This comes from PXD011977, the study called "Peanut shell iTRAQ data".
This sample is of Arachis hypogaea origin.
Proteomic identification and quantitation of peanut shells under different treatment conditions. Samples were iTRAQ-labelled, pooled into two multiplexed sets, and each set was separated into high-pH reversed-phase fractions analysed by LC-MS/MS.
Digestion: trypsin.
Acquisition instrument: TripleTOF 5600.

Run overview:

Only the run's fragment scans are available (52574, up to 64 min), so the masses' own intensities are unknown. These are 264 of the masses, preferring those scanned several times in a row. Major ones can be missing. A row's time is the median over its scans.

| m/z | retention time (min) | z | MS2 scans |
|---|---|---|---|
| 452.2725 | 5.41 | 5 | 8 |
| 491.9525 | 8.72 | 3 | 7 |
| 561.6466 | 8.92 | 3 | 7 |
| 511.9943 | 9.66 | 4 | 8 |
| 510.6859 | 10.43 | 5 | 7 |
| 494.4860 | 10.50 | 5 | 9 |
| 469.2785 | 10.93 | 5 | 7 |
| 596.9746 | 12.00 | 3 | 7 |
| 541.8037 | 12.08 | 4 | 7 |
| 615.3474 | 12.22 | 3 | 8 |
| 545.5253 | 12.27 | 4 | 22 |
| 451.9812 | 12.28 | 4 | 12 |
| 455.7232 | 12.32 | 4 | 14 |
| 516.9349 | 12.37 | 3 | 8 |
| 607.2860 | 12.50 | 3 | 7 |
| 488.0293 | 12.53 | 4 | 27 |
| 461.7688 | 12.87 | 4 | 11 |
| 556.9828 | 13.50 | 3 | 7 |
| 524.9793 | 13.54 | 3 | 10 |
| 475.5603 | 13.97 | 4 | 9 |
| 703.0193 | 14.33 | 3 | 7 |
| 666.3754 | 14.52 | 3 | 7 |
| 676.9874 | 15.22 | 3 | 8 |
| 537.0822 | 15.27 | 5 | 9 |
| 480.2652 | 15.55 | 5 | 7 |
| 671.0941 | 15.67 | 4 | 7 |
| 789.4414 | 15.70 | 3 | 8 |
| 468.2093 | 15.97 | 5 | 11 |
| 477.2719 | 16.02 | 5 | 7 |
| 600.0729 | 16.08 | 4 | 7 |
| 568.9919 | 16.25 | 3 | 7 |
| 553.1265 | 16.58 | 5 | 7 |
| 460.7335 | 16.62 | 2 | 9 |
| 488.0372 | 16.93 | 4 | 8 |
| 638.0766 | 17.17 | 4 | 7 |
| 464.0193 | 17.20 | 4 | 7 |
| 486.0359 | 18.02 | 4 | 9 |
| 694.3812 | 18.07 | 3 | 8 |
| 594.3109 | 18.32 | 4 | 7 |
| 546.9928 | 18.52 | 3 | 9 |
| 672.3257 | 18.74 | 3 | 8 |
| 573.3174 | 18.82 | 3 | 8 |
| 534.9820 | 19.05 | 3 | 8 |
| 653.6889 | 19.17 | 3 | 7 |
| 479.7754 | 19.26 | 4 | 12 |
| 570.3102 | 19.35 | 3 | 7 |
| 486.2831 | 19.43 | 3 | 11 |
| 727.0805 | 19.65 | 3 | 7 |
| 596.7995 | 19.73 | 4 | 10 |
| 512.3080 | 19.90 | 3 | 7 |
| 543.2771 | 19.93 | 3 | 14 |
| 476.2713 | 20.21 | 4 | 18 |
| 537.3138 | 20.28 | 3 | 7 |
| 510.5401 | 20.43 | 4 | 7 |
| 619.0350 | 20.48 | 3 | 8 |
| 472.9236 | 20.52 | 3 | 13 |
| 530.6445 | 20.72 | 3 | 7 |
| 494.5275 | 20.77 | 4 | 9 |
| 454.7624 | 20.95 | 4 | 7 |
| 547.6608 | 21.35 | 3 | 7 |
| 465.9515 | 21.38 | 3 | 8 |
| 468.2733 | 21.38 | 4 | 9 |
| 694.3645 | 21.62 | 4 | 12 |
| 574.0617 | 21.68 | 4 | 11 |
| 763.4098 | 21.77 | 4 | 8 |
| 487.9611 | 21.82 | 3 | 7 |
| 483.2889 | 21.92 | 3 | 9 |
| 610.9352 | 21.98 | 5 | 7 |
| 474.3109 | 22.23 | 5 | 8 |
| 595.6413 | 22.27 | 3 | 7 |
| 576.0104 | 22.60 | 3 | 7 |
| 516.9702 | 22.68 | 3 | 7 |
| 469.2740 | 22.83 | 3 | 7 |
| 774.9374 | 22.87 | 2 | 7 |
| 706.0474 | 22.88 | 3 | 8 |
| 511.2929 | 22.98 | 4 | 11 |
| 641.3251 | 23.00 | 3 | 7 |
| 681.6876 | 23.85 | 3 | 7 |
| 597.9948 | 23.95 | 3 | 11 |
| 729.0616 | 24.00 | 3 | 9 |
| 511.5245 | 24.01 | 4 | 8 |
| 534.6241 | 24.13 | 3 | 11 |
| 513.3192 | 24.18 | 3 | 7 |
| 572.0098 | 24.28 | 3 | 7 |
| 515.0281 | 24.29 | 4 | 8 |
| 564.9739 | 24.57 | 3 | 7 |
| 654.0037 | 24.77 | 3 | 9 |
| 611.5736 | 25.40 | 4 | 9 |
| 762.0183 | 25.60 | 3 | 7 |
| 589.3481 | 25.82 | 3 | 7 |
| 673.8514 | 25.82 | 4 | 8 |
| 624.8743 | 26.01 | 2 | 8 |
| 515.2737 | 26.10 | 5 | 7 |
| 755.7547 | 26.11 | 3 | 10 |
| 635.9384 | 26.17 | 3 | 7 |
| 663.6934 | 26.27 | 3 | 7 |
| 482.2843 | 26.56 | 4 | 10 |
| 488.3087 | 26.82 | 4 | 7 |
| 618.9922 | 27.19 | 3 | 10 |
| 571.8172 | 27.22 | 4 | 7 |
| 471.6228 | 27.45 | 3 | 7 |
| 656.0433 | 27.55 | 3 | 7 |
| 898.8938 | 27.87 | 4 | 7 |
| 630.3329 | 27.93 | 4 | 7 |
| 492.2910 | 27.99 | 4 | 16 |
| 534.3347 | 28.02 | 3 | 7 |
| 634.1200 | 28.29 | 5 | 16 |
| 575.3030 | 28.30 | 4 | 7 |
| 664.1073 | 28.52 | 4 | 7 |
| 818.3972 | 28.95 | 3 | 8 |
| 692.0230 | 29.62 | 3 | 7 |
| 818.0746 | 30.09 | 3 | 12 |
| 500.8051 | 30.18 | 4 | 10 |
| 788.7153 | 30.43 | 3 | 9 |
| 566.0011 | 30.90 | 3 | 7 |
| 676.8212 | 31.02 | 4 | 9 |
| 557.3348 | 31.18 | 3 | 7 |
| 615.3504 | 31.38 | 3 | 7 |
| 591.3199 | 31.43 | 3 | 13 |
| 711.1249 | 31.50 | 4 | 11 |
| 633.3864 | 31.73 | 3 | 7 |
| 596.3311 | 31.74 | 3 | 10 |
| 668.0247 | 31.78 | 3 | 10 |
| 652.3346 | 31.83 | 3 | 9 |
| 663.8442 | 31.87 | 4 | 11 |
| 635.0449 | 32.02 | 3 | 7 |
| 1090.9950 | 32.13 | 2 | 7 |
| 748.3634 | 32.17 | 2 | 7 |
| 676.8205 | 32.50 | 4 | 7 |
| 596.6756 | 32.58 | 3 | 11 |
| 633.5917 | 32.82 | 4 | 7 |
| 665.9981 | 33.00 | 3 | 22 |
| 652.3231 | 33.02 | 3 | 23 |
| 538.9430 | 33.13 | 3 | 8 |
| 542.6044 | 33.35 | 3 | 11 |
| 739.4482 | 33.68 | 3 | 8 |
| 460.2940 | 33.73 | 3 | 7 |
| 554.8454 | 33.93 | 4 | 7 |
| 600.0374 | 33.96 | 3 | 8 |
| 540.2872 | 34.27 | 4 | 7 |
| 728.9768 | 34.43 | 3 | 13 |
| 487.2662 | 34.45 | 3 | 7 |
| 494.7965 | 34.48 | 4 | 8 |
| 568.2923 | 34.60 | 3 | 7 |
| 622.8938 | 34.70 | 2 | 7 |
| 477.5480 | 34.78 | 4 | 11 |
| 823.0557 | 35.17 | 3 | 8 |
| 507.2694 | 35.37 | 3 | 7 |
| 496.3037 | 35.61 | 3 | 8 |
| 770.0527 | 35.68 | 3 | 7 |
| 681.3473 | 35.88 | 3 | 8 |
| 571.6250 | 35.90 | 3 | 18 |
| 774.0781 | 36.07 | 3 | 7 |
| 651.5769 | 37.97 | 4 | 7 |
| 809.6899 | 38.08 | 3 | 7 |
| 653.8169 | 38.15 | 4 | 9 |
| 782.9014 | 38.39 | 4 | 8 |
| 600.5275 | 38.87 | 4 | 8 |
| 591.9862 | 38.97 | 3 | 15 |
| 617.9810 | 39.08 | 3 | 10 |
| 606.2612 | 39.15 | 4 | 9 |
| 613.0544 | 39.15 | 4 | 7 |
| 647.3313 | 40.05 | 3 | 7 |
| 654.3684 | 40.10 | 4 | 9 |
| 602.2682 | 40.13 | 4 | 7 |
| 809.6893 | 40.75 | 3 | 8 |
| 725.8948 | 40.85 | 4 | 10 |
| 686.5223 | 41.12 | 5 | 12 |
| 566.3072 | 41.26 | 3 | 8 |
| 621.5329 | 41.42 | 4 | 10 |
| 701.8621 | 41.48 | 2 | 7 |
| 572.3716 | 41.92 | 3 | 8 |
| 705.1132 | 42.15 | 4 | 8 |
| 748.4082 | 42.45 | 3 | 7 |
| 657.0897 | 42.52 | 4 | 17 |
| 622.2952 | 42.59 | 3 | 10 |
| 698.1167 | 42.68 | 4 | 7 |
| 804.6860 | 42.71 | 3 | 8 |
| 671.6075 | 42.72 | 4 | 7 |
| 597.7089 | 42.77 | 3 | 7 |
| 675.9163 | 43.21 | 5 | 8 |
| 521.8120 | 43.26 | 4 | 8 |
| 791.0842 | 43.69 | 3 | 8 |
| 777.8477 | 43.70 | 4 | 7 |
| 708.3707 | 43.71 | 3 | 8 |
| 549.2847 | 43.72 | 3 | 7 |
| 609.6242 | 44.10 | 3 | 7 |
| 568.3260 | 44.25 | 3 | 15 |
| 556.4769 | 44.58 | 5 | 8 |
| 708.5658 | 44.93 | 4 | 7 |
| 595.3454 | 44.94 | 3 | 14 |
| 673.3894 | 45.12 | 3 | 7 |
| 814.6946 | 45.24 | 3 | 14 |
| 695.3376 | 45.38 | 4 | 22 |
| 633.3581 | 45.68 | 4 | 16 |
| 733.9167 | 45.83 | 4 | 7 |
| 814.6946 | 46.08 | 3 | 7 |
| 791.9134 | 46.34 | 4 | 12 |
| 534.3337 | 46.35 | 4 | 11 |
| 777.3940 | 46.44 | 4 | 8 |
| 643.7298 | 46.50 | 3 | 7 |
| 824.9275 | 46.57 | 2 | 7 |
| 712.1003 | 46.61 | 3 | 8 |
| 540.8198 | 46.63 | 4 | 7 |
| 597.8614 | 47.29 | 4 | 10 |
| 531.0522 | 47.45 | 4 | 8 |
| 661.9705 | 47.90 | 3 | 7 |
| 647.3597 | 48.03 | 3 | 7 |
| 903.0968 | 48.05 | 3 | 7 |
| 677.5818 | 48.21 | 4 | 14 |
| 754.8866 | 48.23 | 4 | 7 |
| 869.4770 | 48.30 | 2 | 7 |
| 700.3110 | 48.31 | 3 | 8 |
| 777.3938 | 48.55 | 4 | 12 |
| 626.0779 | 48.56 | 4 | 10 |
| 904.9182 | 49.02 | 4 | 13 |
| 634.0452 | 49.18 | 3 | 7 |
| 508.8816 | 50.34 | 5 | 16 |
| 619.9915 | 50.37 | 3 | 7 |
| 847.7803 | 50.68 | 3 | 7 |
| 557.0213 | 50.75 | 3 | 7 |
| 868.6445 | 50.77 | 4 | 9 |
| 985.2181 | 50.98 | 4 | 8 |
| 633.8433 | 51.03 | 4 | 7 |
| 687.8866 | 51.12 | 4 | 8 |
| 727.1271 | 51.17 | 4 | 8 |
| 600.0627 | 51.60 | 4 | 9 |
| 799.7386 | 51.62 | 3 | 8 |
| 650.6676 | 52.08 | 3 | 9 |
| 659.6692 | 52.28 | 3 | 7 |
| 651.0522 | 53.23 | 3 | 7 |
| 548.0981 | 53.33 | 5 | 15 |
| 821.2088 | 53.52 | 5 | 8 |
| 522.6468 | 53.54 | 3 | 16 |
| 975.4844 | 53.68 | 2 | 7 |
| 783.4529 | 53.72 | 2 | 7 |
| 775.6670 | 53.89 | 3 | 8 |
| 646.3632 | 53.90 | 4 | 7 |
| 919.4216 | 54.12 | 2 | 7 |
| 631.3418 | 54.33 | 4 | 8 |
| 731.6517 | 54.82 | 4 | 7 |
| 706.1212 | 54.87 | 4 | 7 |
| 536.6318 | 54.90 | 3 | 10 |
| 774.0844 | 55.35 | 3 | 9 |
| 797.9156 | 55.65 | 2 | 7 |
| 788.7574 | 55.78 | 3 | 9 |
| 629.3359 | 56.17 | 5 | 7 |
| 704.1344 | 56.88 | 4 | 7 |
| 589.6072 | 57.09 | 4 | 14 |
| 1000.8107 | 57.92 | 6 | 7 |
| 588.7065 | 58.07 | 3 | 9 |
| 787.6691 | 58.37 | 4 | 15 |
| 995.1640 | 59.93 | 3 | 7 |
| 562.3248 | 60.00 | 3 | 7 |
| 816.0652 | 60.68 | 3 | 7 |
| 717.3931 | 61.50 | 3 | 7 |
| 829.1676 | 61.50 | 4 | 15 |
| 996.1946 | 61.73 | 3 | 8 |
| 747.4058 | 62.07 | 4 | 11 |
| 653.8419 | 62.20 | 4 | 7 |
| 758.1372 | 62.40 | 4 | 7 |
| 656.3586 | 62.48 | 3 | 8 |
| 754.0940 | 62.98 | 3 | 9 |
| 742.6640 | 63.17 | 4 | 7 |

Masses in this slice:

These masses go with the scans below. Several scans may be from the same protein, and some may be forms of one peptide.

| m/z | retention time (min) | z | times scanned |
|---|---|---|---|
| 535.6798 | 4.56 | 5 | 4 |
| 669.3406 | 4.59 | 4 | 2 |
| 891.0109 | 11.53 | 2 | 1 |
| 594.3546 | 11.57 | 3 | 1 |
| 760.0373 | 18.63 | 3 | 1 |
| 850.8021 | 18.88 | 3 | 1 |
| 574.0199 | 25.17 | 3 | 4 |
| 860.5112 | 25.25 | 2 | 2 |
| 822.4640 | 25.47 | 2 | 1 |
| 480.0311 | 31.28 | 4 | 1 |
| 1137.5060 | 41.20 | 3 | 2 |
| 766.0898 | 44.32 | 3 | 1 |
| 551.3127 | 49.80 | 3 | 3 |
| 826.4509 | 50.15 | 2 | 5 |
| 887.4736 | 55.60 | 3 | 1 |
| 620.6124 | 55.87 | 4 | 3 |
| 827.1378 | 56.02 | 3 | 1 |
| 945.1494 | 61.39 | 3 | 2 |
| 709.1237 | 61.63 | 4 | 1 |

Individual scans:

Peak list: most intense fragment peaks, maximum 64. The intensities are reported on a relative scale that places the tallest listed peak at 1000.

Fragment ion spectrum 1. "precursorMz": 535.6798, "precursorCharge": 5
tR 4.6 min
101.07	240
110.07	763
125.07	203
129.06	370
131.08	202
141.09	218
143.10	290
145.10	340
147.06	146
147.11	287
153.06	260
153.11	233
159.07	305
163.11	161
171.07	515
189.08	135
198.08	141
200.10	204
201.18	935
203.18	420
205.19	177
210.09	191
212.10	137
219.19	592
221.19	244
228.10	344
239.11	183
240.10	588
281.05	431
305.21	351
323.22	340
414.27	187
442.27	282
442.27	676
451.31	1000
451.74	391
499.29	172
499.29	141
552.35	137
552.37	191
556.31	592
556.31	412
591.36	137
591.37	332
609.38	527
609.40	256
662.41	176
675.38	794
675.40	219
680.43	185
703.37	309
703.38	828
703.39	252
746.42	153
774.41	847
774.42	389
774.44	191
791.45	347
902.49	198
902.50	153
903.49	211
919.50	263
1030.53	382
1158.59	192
Possible peptides:
1. (itraq8)-HGGFAQQQSTGSTGASTSAGTK(itraq8) | secure, 99%
Source protein: Mitochondrial import receptor subunit TOM20 (Ahy_B10g106081, A0A444X9R9)
Peak assignments: 101.07 -> Imm-Q, 110.07 -> Imm-H, 305.21 -> whole tag, 414.27 -> a(1), 442.27 -> b(1), 451.31 -> y(1), 451.74 -> b(6)++, 499.29 -> b(2), 552.37 -> y(2), 556.31 -> b(3), 591.37 -> y(3)-H2O, 609.38 -> y(3), 662.41 -> y(4)-H2O, 675.38 -> a(4), 680.43 -> y(4), 703.38 -> b(4), 746.42 -> a(5), 774.42 -> b(5), 902.49 -> b(6), 903.49 -> b(6) isotope, 1030.53 -> b(7), 1158.59 -> b(8)

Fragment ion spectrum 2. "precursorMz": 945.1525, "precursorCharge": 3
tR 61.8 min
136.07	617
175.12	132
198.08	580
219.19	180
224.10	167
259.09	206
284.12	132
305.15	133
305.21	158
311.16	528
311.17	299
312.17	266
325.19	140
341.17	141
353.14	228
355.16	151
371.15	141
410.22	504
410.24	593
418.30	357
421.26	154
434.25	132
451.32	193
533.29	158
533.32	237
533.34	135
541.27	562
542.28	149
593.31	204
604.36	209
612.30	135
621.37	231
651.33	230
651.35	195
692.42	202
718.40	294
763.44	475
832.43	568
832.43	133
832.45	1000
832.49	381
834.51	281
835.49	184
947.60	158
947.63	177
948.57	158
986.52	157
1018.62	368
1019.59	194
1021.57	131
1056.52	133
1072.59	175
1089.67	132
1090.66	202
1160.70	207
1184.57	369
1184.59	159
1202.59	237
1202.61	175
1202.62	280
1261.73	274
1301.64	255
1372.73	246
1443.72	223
Possible peptides:
1. (itraq8)-IDANNPGSEVAAETAAALAAASLVFR | secure, 99%
Source protein: Endoglucanase (Ahy_A02g004995, A0A445E5G4)
Peak assignments: 175.12 -> y(1), 418.30 -> b(1), 421.26 -> y(3), 533.32 -> b(2), 604.36 -> b(3), 621.37 -> y(5), 718.40 -> b(4), 763.44 -> y(7), 832.45 -> b(5), 986.52 -> b(7), 1018.62 -> y(10), 1056.52 -> b(8)-NH3, 1160.70 -> y(12), 1184.59 -> b(9)-H2O, 1202.59 -> b(9), 1261.73 -> y(13), 1301.64 -> b(10), 1372.73 -> b(11), 1443.72 -> b(12)

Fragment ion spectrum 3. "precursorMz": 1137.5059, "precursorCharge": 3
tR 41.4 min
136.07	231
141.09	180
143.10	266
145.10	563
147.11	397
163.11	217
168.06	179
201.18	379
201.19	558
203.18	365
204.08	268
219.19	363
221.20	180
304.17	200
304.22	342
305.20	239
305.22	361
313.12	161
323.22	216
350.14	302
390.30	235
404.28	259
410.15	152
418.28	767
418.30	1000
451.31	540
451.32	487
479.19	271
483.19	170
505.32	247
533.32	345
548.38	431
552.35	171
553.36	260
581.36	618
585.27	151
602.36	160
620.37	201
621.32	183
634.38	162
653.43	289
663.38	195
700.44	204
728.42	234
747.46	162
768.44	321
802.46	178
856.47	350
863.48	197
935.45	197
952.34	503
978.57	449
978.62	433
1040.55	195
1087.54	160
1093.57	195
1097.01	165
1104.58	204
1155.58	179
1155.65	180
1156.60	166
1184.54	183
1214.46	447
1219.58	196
Possible peptides: no peptide assigned

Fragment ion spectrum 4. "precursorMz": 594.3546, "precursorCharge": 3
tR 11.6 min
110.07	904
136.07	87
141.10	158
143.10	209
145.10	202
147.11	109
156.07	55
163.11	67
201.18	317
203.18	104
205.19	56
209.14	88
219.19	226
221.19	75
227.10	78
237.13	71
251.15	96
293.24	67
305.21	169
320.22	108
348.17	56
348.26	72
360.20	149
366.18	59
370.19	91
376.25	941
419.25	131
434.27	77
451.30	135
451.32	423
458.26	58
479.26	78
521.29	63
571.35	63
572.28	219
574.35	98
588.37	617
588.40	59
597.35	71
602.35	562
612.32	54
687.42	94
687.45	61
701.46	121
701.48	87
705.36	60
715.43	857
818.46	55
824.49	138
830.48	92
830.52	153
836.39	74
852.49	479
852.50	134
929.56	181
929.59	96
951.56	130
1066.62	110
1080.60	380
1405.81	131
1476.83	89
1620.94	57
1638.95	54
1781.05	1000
Possible peptides:
1. (itraq8)-APELHVEIHK(itraq8) | secure, 99%
Source protein: Mitochondrial import receptor subunit TOM20 (Ahy_B10g106081, A0A444X9R9)
Peak assignments: 110.07 -> Imm-H, 209.14 -> int(HV-CO), 227.10 -> int(PE), 237.13 -> int(HV), 251.15 -> int(LH), 305.21 -> whole tag, 348.26 -> a(1), 366.18 -> int(HVE), 376.25 -> b(1), 451.32 -> y(1), 479.26 -> int(ELHV), 571.35 -> y(2)-NH3, 574.35 -> a(3), 588.37 -> y(2), 597.35 -> b(8)++, 602.35 -> b(3), 701.46 -> y(3), 715.43 -> b(4), 830.52 -> y(4), 852.49 -> b(5), 929.56 -> y(5), 951.56 -> b(6), 1066.62 -> y(6), 1080.60 -> b(7), 1405.81 -> y(9), 1781.05 -> p

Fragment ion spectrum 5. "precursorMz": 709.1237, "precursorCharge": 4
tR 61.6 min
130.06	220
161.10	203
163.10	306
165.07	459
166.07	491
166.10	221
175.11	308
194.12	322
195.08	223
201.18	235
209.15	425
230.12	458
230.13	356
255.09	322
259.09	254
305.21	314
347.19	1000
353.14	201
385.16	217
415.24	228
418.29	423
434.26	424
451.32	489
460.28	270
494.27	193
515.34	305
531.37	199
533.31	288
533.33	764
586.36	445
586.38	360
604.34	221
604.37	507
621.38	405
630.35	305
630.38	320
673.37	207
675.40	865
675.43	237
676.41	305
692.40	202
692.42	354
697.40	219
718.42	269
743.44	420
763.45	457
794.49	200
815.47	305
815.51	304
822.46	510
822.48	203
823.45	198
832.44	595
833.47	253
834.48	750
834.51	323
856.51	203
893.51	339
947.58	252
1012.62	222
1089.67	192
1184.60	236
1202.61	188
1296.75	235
The same neutral mass as scan 2, in a different charge state and at about the same time. Recurring here: scan 2's b(2), b(3), b(4), b(5), y(5) and y(7).
Possible peptides:
1. (itraq8)-IDANNPGSEVAAETAAALAAASLVFR | probable, 90%
Source protein: Endoglucanase (Ahy_A02g004995, A0A445E5G4)
Peak assignments: 533.33 -> b(2), 586.36 -> b(3)-H2O, 604.34 -> y(5)-NH3, 604.37 -> b(3), 621.38 -> y(5), 675.40 -> y(6)-NH3, 692.40 -> y(6), 718.42 -> b(4), 763.45 -> y(7), 832.44 -> b(5), 834.48 -> y(8), 947.58 -> y(9), 1089.67 -> y(11), 1184.60 -> b(9)-H2O, 1202.61 -> b(9)

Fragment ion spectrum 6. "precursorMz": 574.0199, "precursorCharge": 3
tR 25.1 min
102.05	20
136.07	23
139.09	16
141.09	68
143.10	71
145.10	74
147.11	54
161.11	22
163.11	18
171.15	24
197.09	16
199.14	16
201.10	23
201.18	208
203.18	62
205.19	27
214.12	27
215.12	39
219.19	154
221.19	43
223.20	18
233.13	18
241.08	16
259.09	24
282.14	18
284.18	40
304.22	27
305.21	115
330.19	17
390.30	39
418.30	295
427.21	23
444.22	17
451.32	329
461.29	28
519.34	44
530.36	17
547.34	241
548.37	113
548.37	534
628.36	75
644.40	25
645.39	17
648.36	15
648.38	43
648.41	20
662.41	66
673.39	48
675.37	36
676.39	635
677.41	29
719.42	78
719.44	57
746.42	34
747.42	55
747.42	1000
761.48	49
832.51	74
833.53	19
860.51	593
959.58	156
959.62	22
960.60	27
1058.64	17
Possible peptides:
1. (itraq8)-LEEALVVNPK(itraq8) | secure, 99%
Source protein: Mitochondrial import receptor subunit TOM20 (Ahy_B10g106081, A0A444X9R9)
Peak assignments: 199.14 -> int(VV), 214.12 -> int(VN), 241.08 -> int(EE-H2O), 259.09 -> int(EE), 305.21 -> whole tag, 390.30 -> a(1), 418.30 -> b(1), 451.32 -> y(1), 519.34 -> a(2), 530.36 -> y(2)-H2O, 547.34 -> b(2), 548.37 -> y(2), 645.39 -> y(3)-NH3, 648.38 -> a(3), 662.41 -> y(3), 676.39 -> b(3), 719.42 -> a(4), 747.42 -> b(4), 761.48 -> y(4), 832.51 -> a(5), 860.51 -> b(5), 959.58 -> b(6), 1058.64 -> b(7)

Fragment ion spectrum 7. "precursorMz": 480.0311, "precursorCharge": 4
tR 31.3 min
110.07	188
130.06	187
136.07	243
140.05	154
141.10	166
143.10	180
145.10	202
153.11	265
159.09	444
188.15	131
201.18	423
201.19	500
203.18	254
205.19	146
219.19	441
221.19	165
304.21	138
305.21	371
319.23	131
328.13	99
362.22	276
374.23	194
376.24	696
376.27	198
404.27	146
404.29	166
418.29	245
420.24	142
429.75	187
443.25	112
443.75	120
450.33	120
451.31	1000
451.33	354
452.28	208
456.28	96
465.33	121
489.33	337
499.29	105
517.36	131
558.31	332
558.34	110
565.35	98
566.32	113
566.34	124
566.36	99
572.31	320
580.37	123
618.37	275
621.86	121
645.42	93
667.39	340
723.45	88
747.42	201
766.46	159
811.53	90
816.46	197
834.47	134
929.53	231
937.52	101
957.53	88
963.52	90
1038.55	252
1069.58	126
Possible peptides:
1. (itraq8)-ALEESFGIVSEK(itraq8) | secure, 99%
Source protein: XS domain-containing protein (Ahy_B02g058711, A0A445AFA0)
Peak assignments: 305.21 -> whole tag, 376.24 -> b(1), 451.31 -> y(1), 489.33 -> b(2), 580.37 -> y(2), 618.37 -> b(3), 667.39 -> y(3), 747.42 -> b(4), 766.46 -> y(4), 963.52 -> b(6)-H2O, 1038.55 -> b(7)

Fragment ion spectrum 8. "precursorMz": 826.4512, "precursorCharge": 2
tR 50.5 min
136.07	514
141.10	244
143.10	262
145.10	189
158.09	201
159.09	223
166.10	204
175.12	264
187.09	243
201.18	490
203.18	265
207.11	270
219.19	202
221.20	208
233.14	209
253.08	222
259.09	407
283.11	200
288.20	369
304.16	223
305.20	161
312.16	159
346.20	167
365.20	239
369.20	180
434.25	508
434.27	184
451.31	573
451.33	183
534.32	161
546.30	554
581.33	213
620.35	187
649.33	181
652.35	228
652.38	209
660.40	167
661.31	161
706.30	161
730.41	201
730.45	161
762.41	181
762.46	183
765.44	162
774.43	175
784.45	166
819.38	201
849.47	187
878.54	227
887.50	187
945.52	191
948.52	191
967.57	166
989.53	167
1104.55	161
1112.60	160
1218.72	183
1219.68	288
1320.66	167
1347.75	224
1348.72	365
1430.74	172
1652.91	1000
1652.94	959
Possible peptides:
1. (itraq8)-EFALLLDEELR | probable, 90%
Source protein: XS domain-containing protein (Ahy_B02g058711, A0A445AFA0)
Peak assignments: 175.12 -> y(1), 288.20 -> y(2), 434.25 -> b(1), 581.33 -> b(2), 652.35 -> b(3), 661.31 -> y(5), 765.44 -> b(4), 878.54 -> b(5), 887.50 -> y(7)

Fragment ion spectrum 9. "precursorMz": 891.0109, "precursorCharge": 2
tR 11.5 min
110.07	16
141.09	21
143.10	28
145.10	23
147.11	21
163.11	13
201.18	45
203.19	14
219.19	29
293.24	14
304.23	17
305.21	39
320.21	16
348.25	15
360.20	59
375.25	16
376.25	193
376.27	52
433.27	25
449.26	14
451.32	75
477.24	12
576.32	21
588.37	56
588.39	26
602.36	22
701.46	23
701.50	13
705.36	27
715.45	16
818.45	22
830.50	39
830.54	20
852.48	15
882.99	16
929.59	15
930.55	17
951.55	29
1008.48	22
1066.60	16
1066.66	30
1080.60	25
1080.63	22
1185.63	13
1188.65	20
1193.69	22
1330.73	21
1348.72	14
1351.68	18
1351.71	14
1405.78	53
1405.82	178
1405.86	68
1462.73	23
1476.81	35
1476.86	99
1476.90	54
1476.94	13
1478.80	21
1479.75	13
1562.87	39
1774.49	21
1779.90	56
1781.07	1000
The same neutral mass as scan 4, in a different charge state and at about the same time. Shared peaks include scan 4's b(3), b(5), b(6), b(7), y(1), y(2), y(3) and y(9).
Possible peptides:
1. (itraq8)-APELHVEIHK(itraq8) | secure, 99%
Source protein: Mitochondrial import receptor subunit TOM20 (Ahy_B10g106081, A0A444X9R9)
Peak assignments: 110.07 -> Imm-H, 305.21 -> whole tag, 348.25 -> a(1), 376.25 -> b(1), 451.32 -> y(1), 477.24 -> int(PELH), 588.37 -> y(2), 602.36 -> b(3), 701.46 -> y(3), 830.50 -> y(4), 852.48 -> b(5), 951.55 -> b(6), 1080.60 -> b(7), 1193.69 -> b(8), 1330.73 -> b(9), 1405.82 -> y(9)

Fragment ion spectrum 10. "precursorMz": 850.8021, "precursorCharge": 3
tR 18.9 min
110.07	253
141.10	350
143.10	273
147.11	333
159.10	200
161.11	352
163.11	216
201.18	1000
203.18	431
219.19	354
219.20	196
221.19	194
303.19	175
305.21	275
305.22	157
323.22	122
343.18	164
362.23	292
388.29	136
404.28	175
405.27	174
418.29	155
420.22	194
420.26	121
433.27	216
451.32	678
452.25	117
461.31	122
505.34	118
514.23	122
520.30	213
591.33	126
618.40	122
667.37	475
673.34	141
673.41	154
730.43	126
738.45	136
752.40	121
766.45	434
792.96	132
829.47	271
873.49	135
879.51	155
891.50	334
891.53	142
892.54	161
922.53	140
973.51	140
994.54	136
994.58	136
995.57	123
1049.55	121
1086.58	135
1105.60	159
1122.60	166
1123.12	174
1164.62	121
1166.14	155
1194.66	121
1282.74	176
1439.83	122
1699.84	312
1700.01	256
Possible peptides:
1. (itraq8)-GASFVIDC(cam)AK(itraq8)PVEDK(itraq8) isolated at M+2 | secure, 99%
Source protein: Large ribosomal subunit protein eL22 (Ahy_A02g005028, A0A445E5G6)
Peak assignments: 362.23 -> b(1), 405.27 -> a(2), 433.27 -> b(2), 451.32 -> y(1), 520.30 -> b(3), 667.37 -> b(4), 766.45 -> b(5), 829.47 -> b(10)++, 873.49 -> y(5)-H2O, 879.51 -> b(6), 891.50 -> y(5), 994.54 -> b(7), 1049.55 -> b(14)++

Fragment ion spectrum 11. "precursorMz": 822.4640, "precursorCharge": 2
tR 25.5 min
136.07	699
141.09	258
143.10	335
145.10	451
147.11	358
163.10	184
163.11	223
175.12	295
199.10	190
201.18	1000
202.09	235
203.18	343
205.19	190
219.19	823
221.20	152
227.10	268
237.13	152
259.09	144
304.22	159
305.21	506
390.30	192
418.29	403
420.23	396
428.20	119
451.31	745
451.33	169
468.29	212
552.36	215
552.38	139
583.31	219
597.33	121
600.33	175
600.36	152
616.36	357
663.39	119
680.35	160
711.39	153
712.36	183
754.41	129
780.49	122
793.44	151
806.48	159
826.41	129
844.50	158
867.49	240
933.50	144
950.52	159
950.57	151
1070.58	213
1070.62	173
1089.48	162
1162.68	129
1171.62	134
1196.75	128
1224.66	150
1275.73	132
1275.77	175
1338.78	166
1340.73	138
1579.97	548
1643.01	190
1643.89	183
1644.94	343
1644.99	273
Possible peptides:
1. (itraq8)-IM(ox)DIASLEK(itraq8) | probable, 90%
Source protein: Large ribosomal subunit protein eL22 (Ahy_A02g005028, A0A445E5G6)
Peak assignments: 305.21 -> whole tag, 390.30 -> a(1), 418.29 -> b(1), 451.31 -> y(1), 616.36 -> b(3)-CH4SO, 680.35 -> b(3), 793.44 -> b(4), 933.50 -> b(6)-H2O

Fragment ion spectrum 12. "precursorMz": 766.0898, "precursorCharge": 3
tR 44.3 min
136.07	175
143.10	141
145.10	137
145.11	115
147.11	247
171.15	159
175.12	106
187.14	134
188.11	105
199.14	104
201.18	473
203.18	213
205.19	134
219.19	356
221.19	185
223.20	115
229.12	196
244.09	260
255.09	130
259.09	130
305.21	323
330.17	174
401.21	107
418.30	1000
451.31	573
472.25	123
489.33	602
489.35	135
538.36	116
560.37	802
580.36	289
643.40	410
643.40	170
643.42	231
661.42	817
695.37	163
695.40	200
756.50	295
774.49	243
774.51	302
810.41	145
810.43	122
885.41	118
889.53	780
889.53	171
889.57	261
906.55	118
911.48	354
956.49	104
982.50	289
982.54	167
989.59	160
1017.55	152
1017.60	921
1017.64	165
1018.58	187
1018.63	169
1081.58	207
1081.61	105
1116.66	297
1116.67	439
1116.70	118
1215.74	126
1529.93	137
Possible peptides:
1. (itraq8)-LAATLDQVVVATDDEK(itraq8) | secure, 99%
Source protein: 3-deoxy-manno-octulosonate cytidylyltransferase (Ahy_B08g092689, A0A444Y4J8)
Peak assignments: 171.15 -> int(VV-CO), 199.14 -> int(VV), 229.12 -> int(LD), 244.09 -> int(DQ), 401.21 -> int(ATLD), 418.30 -> b(1), 451.31 -> y(1), 489.33 -> b(2), 560.37 -> b(3), 580.36 -> y(2), 643.40 -> b(4)-H2O, 661.42 -> b(4), 695.37 -> y(10)-H2O++, 695.40 -> y(3), 756.50 -> b(5)-H2O, 774.51 -> b(5), 810.41 -> y(4), 889.53 -> b(6), 911.48 -> y(5), 982.50 -> y(6), 989.59 -> a(7), 1017.60 -> b(7), 1081.58 -> y(7), 1116.66 -> b(8), 1215.74 -> b(9)

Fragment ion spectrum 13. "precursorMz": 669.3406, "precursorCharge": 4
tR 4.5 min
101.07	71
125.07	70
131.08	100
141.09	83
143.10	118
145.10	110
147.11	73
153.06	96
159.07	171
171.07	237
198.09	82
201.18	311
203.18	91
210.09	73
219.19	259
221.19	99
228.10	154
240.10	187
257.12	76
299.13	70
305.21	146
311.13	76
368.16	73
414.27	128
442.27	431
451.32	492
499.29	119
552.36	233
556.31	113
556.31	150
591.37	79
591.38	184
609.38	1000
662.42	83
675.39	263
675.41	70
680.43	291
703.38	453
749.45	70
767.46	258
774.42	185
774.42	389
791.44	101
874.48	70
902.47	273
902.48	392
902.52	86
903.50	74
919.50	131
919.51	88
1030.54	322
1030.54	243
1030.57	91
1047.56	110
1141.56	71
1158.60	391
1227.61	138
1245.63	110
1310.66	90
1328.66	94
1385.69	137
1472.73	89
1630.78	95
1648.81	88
The same neutral mass as scan 1, in a different charge state and at about the same time. Shared peaks include scan 1's b(5), b(6), b(7), b(8), y(1), y(2), y(3) and y(4).
Possible peptides:
1. (itraq8)-HGGFAQQQSTGSTGASTSAGTK(itraq8) | secure, 99%
Source protein: Mitochondrial import receptor subunit TOM20 (Ahy_B10g106081, A0A444X9R9)
Peak assignments: 257.12 -> int(QQ), 414.27 -> a(1), 442.27 -> b(1), 451.32 -> y(1), 499.29 -> b(2), 552.36 -> y(2), 556.31 -> b(3), 591.38 -> y(3)-H2O, 609.38 -> y(3), 662.42 -> y(4)-H2O, 675.39 -> a(4), 680.43 -> y(4), 703.38 -> b(4), 749.45 -> y(5)-H2O, 767.46 -> y(5), 774.42 -> b(5), 874.48 -> a(6), 902.48 -> b(6), 1030.54 -> b(7), 1141.56 -> b(8)-NH3, 1158.60 -> b(8), 1227.61 -> b(9)-H2O, 1245.63 -> b(9), 1310.66 -> y(12)-H2O, 1328.66 -> b(10)-H2O, 1385.69 -> b(11)-H2O, 1472.73 -> b(12)-H2O, 1630.78 -> b(14)-H2O, 1648.81 -> b(14)

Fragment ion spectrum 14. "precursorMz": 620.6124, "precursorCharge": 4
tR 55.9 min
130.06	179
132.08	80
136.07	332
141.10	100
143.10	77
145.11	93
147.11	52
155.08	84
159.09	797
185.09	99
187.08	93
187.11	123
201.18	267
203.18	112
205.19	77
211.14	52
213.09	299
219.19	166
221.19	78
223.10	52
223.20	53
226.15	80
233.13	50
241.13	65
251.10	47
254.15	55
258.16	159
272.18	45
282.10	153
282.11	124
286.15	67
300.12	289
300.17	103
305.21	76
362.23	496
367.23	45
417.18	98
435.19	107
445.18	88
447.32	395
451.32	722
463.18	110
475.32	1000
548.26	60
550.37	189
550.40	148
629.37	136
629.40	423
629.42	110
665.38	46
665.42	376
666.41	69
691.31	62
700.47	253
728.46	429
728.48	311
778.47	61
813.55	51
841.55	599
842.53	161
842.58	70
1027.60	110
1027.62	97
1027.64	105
Possible peptides:
1. (itraq8)-GLPGVLWVLPDSYIDVK(itraq8) | secure, 99%
Source protein: MORF/ORRM1/DAG-like MORF domain-containing protein (Ahy_B10g100889, A0A444WXV8)
Peak assignments: 136.07 -> Imm-Y, 155.08 -> int(PG), 159.09 -> Imm-W, 211.14 -> int(LP), 213.09 -> int(PD), 251.10 -> int(SY), 254.15 -> int(PGV), 272.18 -> int(LW-CO), 300.12 -> int(PDS), 300.17 -> int(LW), 305.21 -> whole tag, 362.23 -> b(1), 367.23 -> int(LPGV), 447.32 -> a(2), 451.32 -> y(1), 463.18 -> int(PDSY), 475.32 -> b(2), 629.40 -> b(4), 728.46 -> b(5), 841.55 -> b(6), 1027.62 -> b(7)

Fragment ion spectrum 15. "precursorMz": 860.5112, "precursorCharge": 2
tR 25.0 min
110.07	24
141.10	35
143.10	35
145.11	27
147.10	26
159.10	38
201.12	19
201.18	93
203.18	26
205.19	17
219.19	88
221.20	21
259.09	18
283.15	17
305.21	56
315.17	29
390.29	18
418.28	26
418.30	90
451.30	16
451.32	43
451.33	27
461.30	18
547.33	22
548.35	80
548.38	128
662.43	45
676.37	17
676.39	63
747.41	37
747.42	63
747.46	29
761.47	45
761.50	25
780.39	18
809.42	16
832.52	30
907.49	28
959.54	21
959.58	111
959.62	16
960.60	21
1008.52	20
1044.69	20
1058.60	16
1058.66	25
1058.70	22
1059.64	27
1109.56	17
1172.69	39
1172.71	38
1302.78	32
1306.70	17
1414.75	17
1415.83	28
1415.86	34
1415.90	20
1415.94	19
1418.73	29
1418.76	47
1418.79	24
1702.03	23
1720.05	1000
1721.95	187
Same neutral mass as scan 6, at another charge and at about the same time. Recurring here: that scan's b(1), b(2), b(3), b(4), b(6), y(1) and y(2).
Possible peptides:
1. (itraq8)-LEEALVVNPK(itraq8) | secure, 99%
Source protein: Mitochondrial import receptor subunit TOM20 (Ahy_B10g106081, A0A444X9R9)
Peak assignments: 418.30 -> b(1), 451.32 -> y(1), 547.33 -> b(2), 548.38 -> y(2), 662.43 -> y(3), 676.39 -> b(3), 747.42 -> b(4), 761.50 -> y(4), 959.58 -> b(6), 1044.69 -> y(7), 1058.66 -> b(7), 1172.69 -> b(8), 1302.78 -> y(9), 1720.05 -> p

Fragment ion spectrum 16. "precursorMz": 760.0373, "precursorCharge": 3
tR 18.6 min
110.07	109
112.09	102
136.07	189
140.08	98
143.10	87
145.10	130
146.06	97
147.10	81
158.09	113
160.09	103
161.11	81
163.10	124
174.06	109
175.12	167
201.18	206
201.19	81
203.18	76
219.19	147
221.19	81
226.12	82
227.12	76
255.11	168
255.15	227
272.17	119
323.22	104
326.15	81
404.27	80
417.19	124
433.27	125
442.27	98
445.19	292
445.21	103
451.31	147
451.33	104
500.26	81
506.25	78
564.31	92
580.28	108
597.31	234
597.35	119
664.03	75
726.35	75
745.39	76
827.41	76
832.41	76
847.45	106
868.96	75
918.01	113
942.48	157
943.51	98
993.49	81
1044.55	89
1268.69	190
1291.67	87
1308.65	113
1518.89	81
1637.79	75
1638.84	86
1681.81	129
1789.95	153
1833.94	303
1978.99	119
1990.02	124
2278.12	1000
Possible peptides:
1. (ac)-MDRPPSQRPQTPFTPPMPR | secure, 99%
Source protein: Band 7 domain-containing protein (Ahy_A03g010829, A0A445DNM7)
Peak assignments: 112.09 -> Imm-R-NH3, 146.06 -> a(1), 158.09 -> y(1)-NH3, 174.06 -> b(1), 175.12 -> y(1), 255.15 -> y(2)-NH3, 272.17 -> y(2), 326.15 -> int(PPM), 417.19 -> a(3), 445.19 -> b(3), 500.26 -> y(4), 580.28 -> y(5)-NH3, 597.31 -> y(5), 832.41 -> b(14)-H2O++, 868.96 -> y(15)++, 942.48 -> y(8), 1681.81 -> b(14), 1833.94 -> y(16), 1990.02 -> y(17), 2278.12 -> p

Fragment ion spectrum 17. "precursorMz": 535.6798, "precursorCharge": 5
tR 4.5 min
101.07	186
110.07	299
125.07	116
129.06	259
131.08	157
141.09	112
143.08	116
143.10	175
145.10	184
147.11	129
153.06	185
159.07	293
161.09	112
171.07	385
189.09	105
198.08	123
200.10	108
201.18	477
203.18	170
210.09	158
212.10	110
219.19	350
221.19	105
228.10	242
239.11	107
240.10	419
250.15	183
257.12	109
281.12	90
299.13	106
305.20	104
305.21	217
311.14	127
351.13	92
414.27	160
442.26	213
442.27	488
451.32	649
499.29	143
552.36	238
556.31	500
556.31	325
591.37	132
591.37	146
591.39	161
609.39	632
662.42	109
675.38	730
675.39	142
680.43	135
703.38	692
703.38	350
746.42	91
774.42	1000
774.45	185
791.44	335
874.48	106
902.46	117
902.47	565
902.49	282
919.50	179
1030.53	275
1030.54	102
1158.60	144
Same precursor as scan 1 and at about the same time. Shared peaks include that scan's b(5), b(6), b(7), b(8), y(1), y(2), y(3) and y(4).
Possible peptides:
1. (itraq8)-HGGFAQQQSTGSTGASTSAGTK(itraq8) | secure, 99%
Source protein: Mitochondrial import receptor subunit TOM20 (Ahy_B10g106081, A0A444X9R9)
Peak assignments: 110.07 -> Imm-H, 250.15 -> b(2)++, 305.21 -> whole tag, 414.27 -> a(1), 442.27 -> b(1), 451.32 -> y(1), 499.29 -> b(2), 552.36 -> y(2), 556.31 -> b(3), 591.37 -> y(3)-H2O, 609.39 -> y(3), 662.42 -> y(4)-H2O, 675.39 -> a(4), 680.43 -> y(4), 703.38 -> b(4), 746.42 -> a(5), 774.42 -> b(5), 874.48 -> a(6), 902.47 -> b(6), 1030.53 -> b(7), 1158.60 -> b(8)

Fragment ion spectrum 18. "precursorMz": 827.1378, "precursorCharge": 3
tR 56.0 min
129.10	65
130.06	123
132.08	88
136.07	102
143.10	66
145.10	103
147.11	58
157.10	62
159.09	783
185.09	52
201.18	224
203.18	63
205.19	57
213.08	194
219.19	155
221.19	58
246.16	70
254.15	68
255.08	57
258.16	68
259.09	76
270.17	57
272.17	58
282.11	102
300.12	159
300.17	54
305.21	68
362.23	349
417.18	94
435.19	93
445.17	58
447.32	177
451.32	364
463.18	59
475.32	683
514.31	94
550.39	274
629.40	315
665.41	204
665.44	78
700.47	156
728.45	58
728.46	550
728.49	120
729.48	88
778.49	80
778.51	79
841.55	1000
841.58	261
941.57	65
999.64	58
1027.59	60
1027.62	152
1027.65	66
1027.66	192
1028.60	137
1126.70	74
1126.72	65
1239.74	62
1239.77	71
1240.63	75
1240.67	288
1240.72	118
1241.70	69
The same neutral mass as scan 14, at another charge and at about the same time. The peaks in common include scan 14's b(1), b(2), b(4), b(5), b(6), b(7) and y(1).
Possible peptides:
1. (itraq8)-GLPGVLWVLPDSYIDVK(itraq8) | secure, 99%
Source protein: MORF/ORRM1/DAG-like MORF domain-containing protein (Ahy_B10g100889, A0A444WXV8)
Peak assignments: 136.07 -> Imm-Y, 157.10 -> int(GV), 159.09 -> Imm-W, 254.15 -> int(PGV), 272.17 -> int(LW-CO), 282.11 -> int(PDS-H2O), 300.12 -> int(PDS), 300.17 -> int(LW), 305.21 -> whole tag, 362.23 -> b(1), 447.32 -> a(2), 451.32 -> y(1), 475.32 -> b(2), 550.39 -> y(2), 629.40 -> b(4), 665.41 -> y(3), 700.47 -> a(5), 728.46 -> b(5), 778.49 -> y(4), 841.55 -> b(6), 941.57 -> y(5), 1027.62 -> b(7), 1028.60 -> y(6), 1126.70 -> b(8), 1239.77 -> b(9), 1240.67 -> y(8)

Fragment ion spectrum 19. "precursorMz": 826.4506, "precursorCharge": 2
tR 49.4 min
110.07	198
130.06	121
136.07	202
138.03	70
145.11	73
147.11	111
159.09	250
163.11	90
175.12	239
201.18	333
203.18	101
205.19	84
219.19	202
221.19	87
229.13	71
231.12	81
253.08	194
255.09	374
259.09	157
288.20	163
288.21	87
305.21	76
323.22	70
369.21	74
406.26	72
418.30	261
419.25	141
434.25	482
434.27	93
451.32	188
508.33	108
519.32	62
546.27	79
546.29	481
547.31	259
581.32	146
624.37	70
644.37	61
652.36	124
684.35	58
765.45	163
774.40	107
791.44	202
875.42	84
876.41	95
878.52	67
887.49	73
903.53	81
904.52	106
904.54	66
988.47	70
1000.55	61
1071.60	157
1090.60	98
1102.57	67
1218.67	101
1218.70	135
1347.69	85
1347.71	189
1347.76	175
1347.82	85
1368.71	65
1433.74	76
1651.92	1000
Same precursor as scan 8. The peaks in common include scan 8's b(1), b(2), b(3), b(4), y(1), y(2) and y(7).
Possible peptides:
1. (itraq8)-EFALLLDEELR | secure, 99%
Source protein: XS domain-containing protein (Ahy_B02g058711, A0A445AFA0)
Peak assignments: 175.12 -> y(1), 288.20 -> y(2), 406.26 -> a(1), 434.25 -> b(1), 546.29 -> y(4), 581.32 -> b(2), 624.37 -> a(3), 652.36 -> b(3), 765.45 -> b(4), 774.40 -> y(6), 878.52 -> b(5), 887.49 -> y(7), 1000.55 -> y(8), 1071.60 -> y(9), 1218.67 -> y(10), 1651.92 -> p

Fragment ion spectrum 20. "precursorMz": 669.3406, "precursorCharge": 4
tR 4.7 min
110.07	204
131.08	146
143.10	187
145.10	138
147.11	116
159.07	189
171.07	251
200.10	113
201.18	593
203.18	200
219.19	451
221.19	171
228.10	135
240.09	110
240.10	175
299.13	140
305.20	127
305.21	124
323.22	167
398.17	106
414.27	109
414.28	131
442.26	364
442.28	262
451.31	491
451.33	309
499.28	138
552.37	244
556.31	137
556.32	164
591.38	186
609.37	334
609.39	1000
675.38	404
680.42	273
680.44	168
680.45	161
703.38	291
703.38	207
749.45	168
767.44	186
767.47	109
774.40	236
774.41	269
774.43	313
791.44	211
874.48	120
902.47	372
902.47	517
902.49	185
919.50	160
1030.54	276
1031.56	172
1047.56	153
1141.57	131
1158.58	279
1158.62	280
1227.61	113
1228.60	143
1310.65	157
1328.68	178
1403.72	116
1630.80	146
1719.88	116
The same precursor as scan 13 and at about the same time. Shared peaks include that scan's b(6), b(7), b(8), y(1), y(2), y(3), y(4) and y(5).
Possible peptides:
1. (itraq8)-HGGFAQQQSTGSTGASTSAGTK(itraq8) | secure, 99%
Source protein: Mitochondrial import receptor subunit TOM20 (Ahy_B10g106081, A0A444X9R9)
Peak assignments: 110.07 -> Imm-H, 305.20 -> y(3)++, 305.21 -> whole tag, 414.28 -> a(1), 451.31 -> y(1), 552.37 -> y(2), 556.31 -> b(3), 591.38 -> y(3)-H2O, 609.39 -> y(3), 675.38 -> a(4), 680.42 -> y(4), 703.38 -> b(4), 749.45 -> y(5)-H2O, 767.44 -> y(5), 774.43 -> b(5), 874.48 -> a(6), 902.47 -> b(6), 1030.54 -> b(7), 1141.57 -> b(8)-NH3, 1158.58 -> b(8), 1227.61 -> b(9)-H2O, 1228.60 -> b(9)-NH3, 1328.68 -> y(12), 1403.72 -> b(11), 1630.80 -> b(14)-H2O

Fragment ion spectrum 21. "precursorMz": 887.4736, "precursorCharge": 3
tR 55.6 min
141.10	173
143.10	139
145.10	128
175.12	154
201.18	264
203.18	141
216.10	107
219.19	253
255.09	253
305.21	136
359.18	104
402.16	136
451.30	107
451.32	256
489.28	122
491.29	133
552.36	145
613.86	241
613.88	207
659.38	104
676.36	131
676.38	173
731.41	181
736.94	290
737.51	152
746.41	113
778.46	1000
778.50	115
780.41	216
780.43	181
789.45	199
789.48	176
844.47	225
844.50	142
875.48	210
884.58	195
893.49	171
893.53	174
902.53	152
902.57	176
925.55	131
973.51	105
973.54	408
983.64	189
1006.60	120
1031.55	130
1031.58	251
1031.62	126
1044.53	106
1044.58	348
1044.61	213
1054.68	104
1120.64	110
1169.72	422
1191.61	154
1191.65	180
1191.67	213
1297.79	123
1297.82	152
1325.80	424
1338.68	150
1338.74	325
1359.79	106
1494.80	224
Possible peptides:
1. (itraq8)-WGGALLELSQFQTFPETK(itraq8) | probable, 90%
Source protein: Mitochondrial import receptor subunit TOM20 (Ahy_B10g106081, A0A444X9R9)
Peak assignments: 305.21 -> whole tag, 451.32 -> y(1), 491.29 -> b(1), 552.36 -> y(2), 676.36 -> b(4), 778.46 -> y(4), 789.45 -> b(5), 902.53 -> b(6), 1031.58 -> b(7)

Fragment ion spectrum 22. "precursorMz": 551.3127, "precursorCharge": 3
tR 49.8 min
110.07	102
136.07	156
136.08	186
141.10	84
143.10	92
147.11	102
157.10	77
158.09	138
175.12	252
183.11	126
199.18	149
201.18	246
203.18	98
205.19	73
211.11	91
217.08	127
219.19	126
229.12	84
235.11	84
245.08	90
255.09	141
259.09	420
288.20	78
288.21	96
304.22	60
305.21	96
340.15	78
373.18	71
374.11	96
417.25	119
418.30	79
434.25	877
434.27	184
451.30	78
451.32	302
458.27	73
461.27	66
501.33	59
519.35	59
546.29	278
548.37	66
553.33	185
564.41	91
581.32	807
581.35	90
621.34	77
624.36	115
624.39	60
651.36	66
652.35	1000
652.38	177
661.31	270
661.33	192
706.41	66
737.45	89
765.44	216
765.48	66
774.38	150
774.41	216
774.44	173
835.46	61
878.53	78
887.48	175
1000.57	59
Same neutral mass as scan 8, at another charge. The peaks in common include scan 8's b(2), b(3), b(4), b(5), y(1), y(2), y(5) and y(7).
Possible peptides:
1. (itraq8)-EFALLLDEELR | secure, 99%
Source protein: XS domain-containing protein (Ahy_B02g058711, A0A445AFA0)
Peak assignments: 158.09 -> y(1)-NH3, 175.12 -> y(1), 229.12 -> int(LD), 259.09 -> int(EE), 288.20 -> y(2), 417.25 -> y(3), 434.25 -> b(1), 546.29 -> y(4), 553.33 -> a(2), 581.32 -> b(2), 624.36 -> a(3), 652.35 -> b(3), 661.31 -> y(5), 737.45 -> a(4), 765.44 -> b(4), 774.41 -> y(6), 878.53 -> b(5), 887.48 -> y(7), 1000.57 -> y(8)

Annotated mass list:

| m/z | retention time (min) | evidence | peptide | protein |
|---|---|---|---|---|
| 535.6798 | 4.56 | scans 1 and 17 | (itraq8)-HGGFAQQQSTGSTGASTSAGTK(itraq8) | Mitochondrial import receptor subunit TOM20 (A0A444X9R9) |
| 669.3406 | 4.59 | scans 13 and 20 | (itraq8)-HGGFAQQQSTGSTGASTSAGTK(itraq8) | Mitochondrial import receptor subunit TOM20 (A0A444X9R9) |
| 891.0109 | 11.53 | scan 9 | (itraq8)-APELHVEIHK(itraq8) | Mitochondrial import receptor subunit TOM20 (A0A444X9R9) |
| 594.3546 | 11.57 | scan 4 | (itraq8)-APELHVEIHK(itraq8) | Mitochondrial import receptor subunit TOM20 (A0A444X9R9) |
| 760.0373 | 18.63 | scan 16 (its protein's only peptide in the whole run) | (ac)-MDRPPSQRPQTPFTPPMPR | Band 7 domain-containing protein (A0A445DNM7) (rests on one peptide) |
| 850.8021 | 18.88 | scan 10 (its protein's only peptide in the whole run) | (itraq8)-GASFVIDC(cam)AK(itraq8)PVEDK(itraq8) isolated at M+2 | Large ribosomal subunit protein eL22 (A0A445E5G6) (rests on one peptide) |
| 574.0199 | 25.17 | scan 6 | (itraq8)-LEEALVVNPK(itraq8) | Mitochondrial import receptor subunit TOM20 (A0A444X9R9) |
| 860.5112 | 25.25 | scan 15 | (itraq8)-LEEALVVNPK(itraq8) | Mitochondrial import receptor subunit TOM20 (A0A444X9R9) |
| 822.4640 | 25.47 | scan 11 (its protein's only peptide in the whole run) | (itraq8)-IM(ox)DIASLEK(itraq8) | Large ribosomal subunit protein eL22 (A0A445E5G6) (rests on one peptide) |
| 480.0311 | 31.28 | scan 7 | (itraq8)-ALEESFGIVSEK(itraq8) | XS domain-containing protein (A0A445AFA0) |
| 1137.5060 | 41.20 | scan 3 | unknown | - |
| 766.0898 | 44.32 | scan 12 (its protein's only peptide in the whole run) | (itraq8)-LAATLDQVVVATDDEK(itraq8) | 3-deoxy-manno-octulosonate cytidylyltransferase (A0A444Y4J8) (rests on one peptide) |
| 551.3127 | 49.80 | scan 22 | (itraq8)-EFALLLDEELR | XS domain-containing protein (A0A445AFA0) |
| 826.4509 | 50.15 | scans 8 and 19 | (itraq8)-EFALLLDEELR | XS domain-containing protein (A0A445AFA0) |
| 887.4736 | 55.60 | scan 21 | (itraq8)-WGGALLELSQFQTFPETK(itraq8) | Mitochondrial import receptor subunit TOM20 (A0A444X9R9) |
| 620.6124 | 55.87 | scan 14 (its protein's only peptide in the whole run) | (itraq8)-GLPGVLWVLPDSYIDVK(itraq8) | MORF/ORRM1/DAG-like MORF domain-containing protein (A0A444WXV8) (rests on one peptide) |
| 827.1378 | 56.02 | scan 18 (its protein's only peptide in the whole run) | (itraq8)-GLPGVLWVLPDSYIDVK(itraq8) | MORF/ORRM1/DAG-like MORF domain-containing protein (A0A444WXV8) (rests on one peptide) |
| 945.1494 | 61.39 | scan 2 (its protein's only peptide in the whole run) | (itraq8)-IDANNPGSEVAAETAAALAAASLVFR | Endoglucanase (A0A445E5G4) (rests on one peptide) |
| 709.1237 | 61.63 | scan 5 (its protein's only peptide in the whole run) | (itraq8)-IDANNPGSEVAAETAAALAAASLVFR | Endoglucanase (A0A445E5G4) (rests on one peptide) |

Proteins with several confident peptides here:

- Scans 1, 4, 6, 9, 13, 15, 17, 20 and 21: 4 peptides of Mitochondrial import receptor subunit TOM20 (Ahy_B10g106081, A0A444X9R9). These scans cover residues 38-55, 65-74 and 133-164 of its 443 residues.
- Scans 7, 8, 19 and 22: 2 peptides of XS domain-containing protein (Ahy_B02g058711, A0A445AFA0). These scans cover residues 284-294 and 486-497 of its 649 residues.
- Scans 10 and 11: 2 peptides of Large ribosomal subunit protein eL22 (Ahy_A02g005028, A0A445E5G6). These scans cover residues 16-39 of its 125 residues.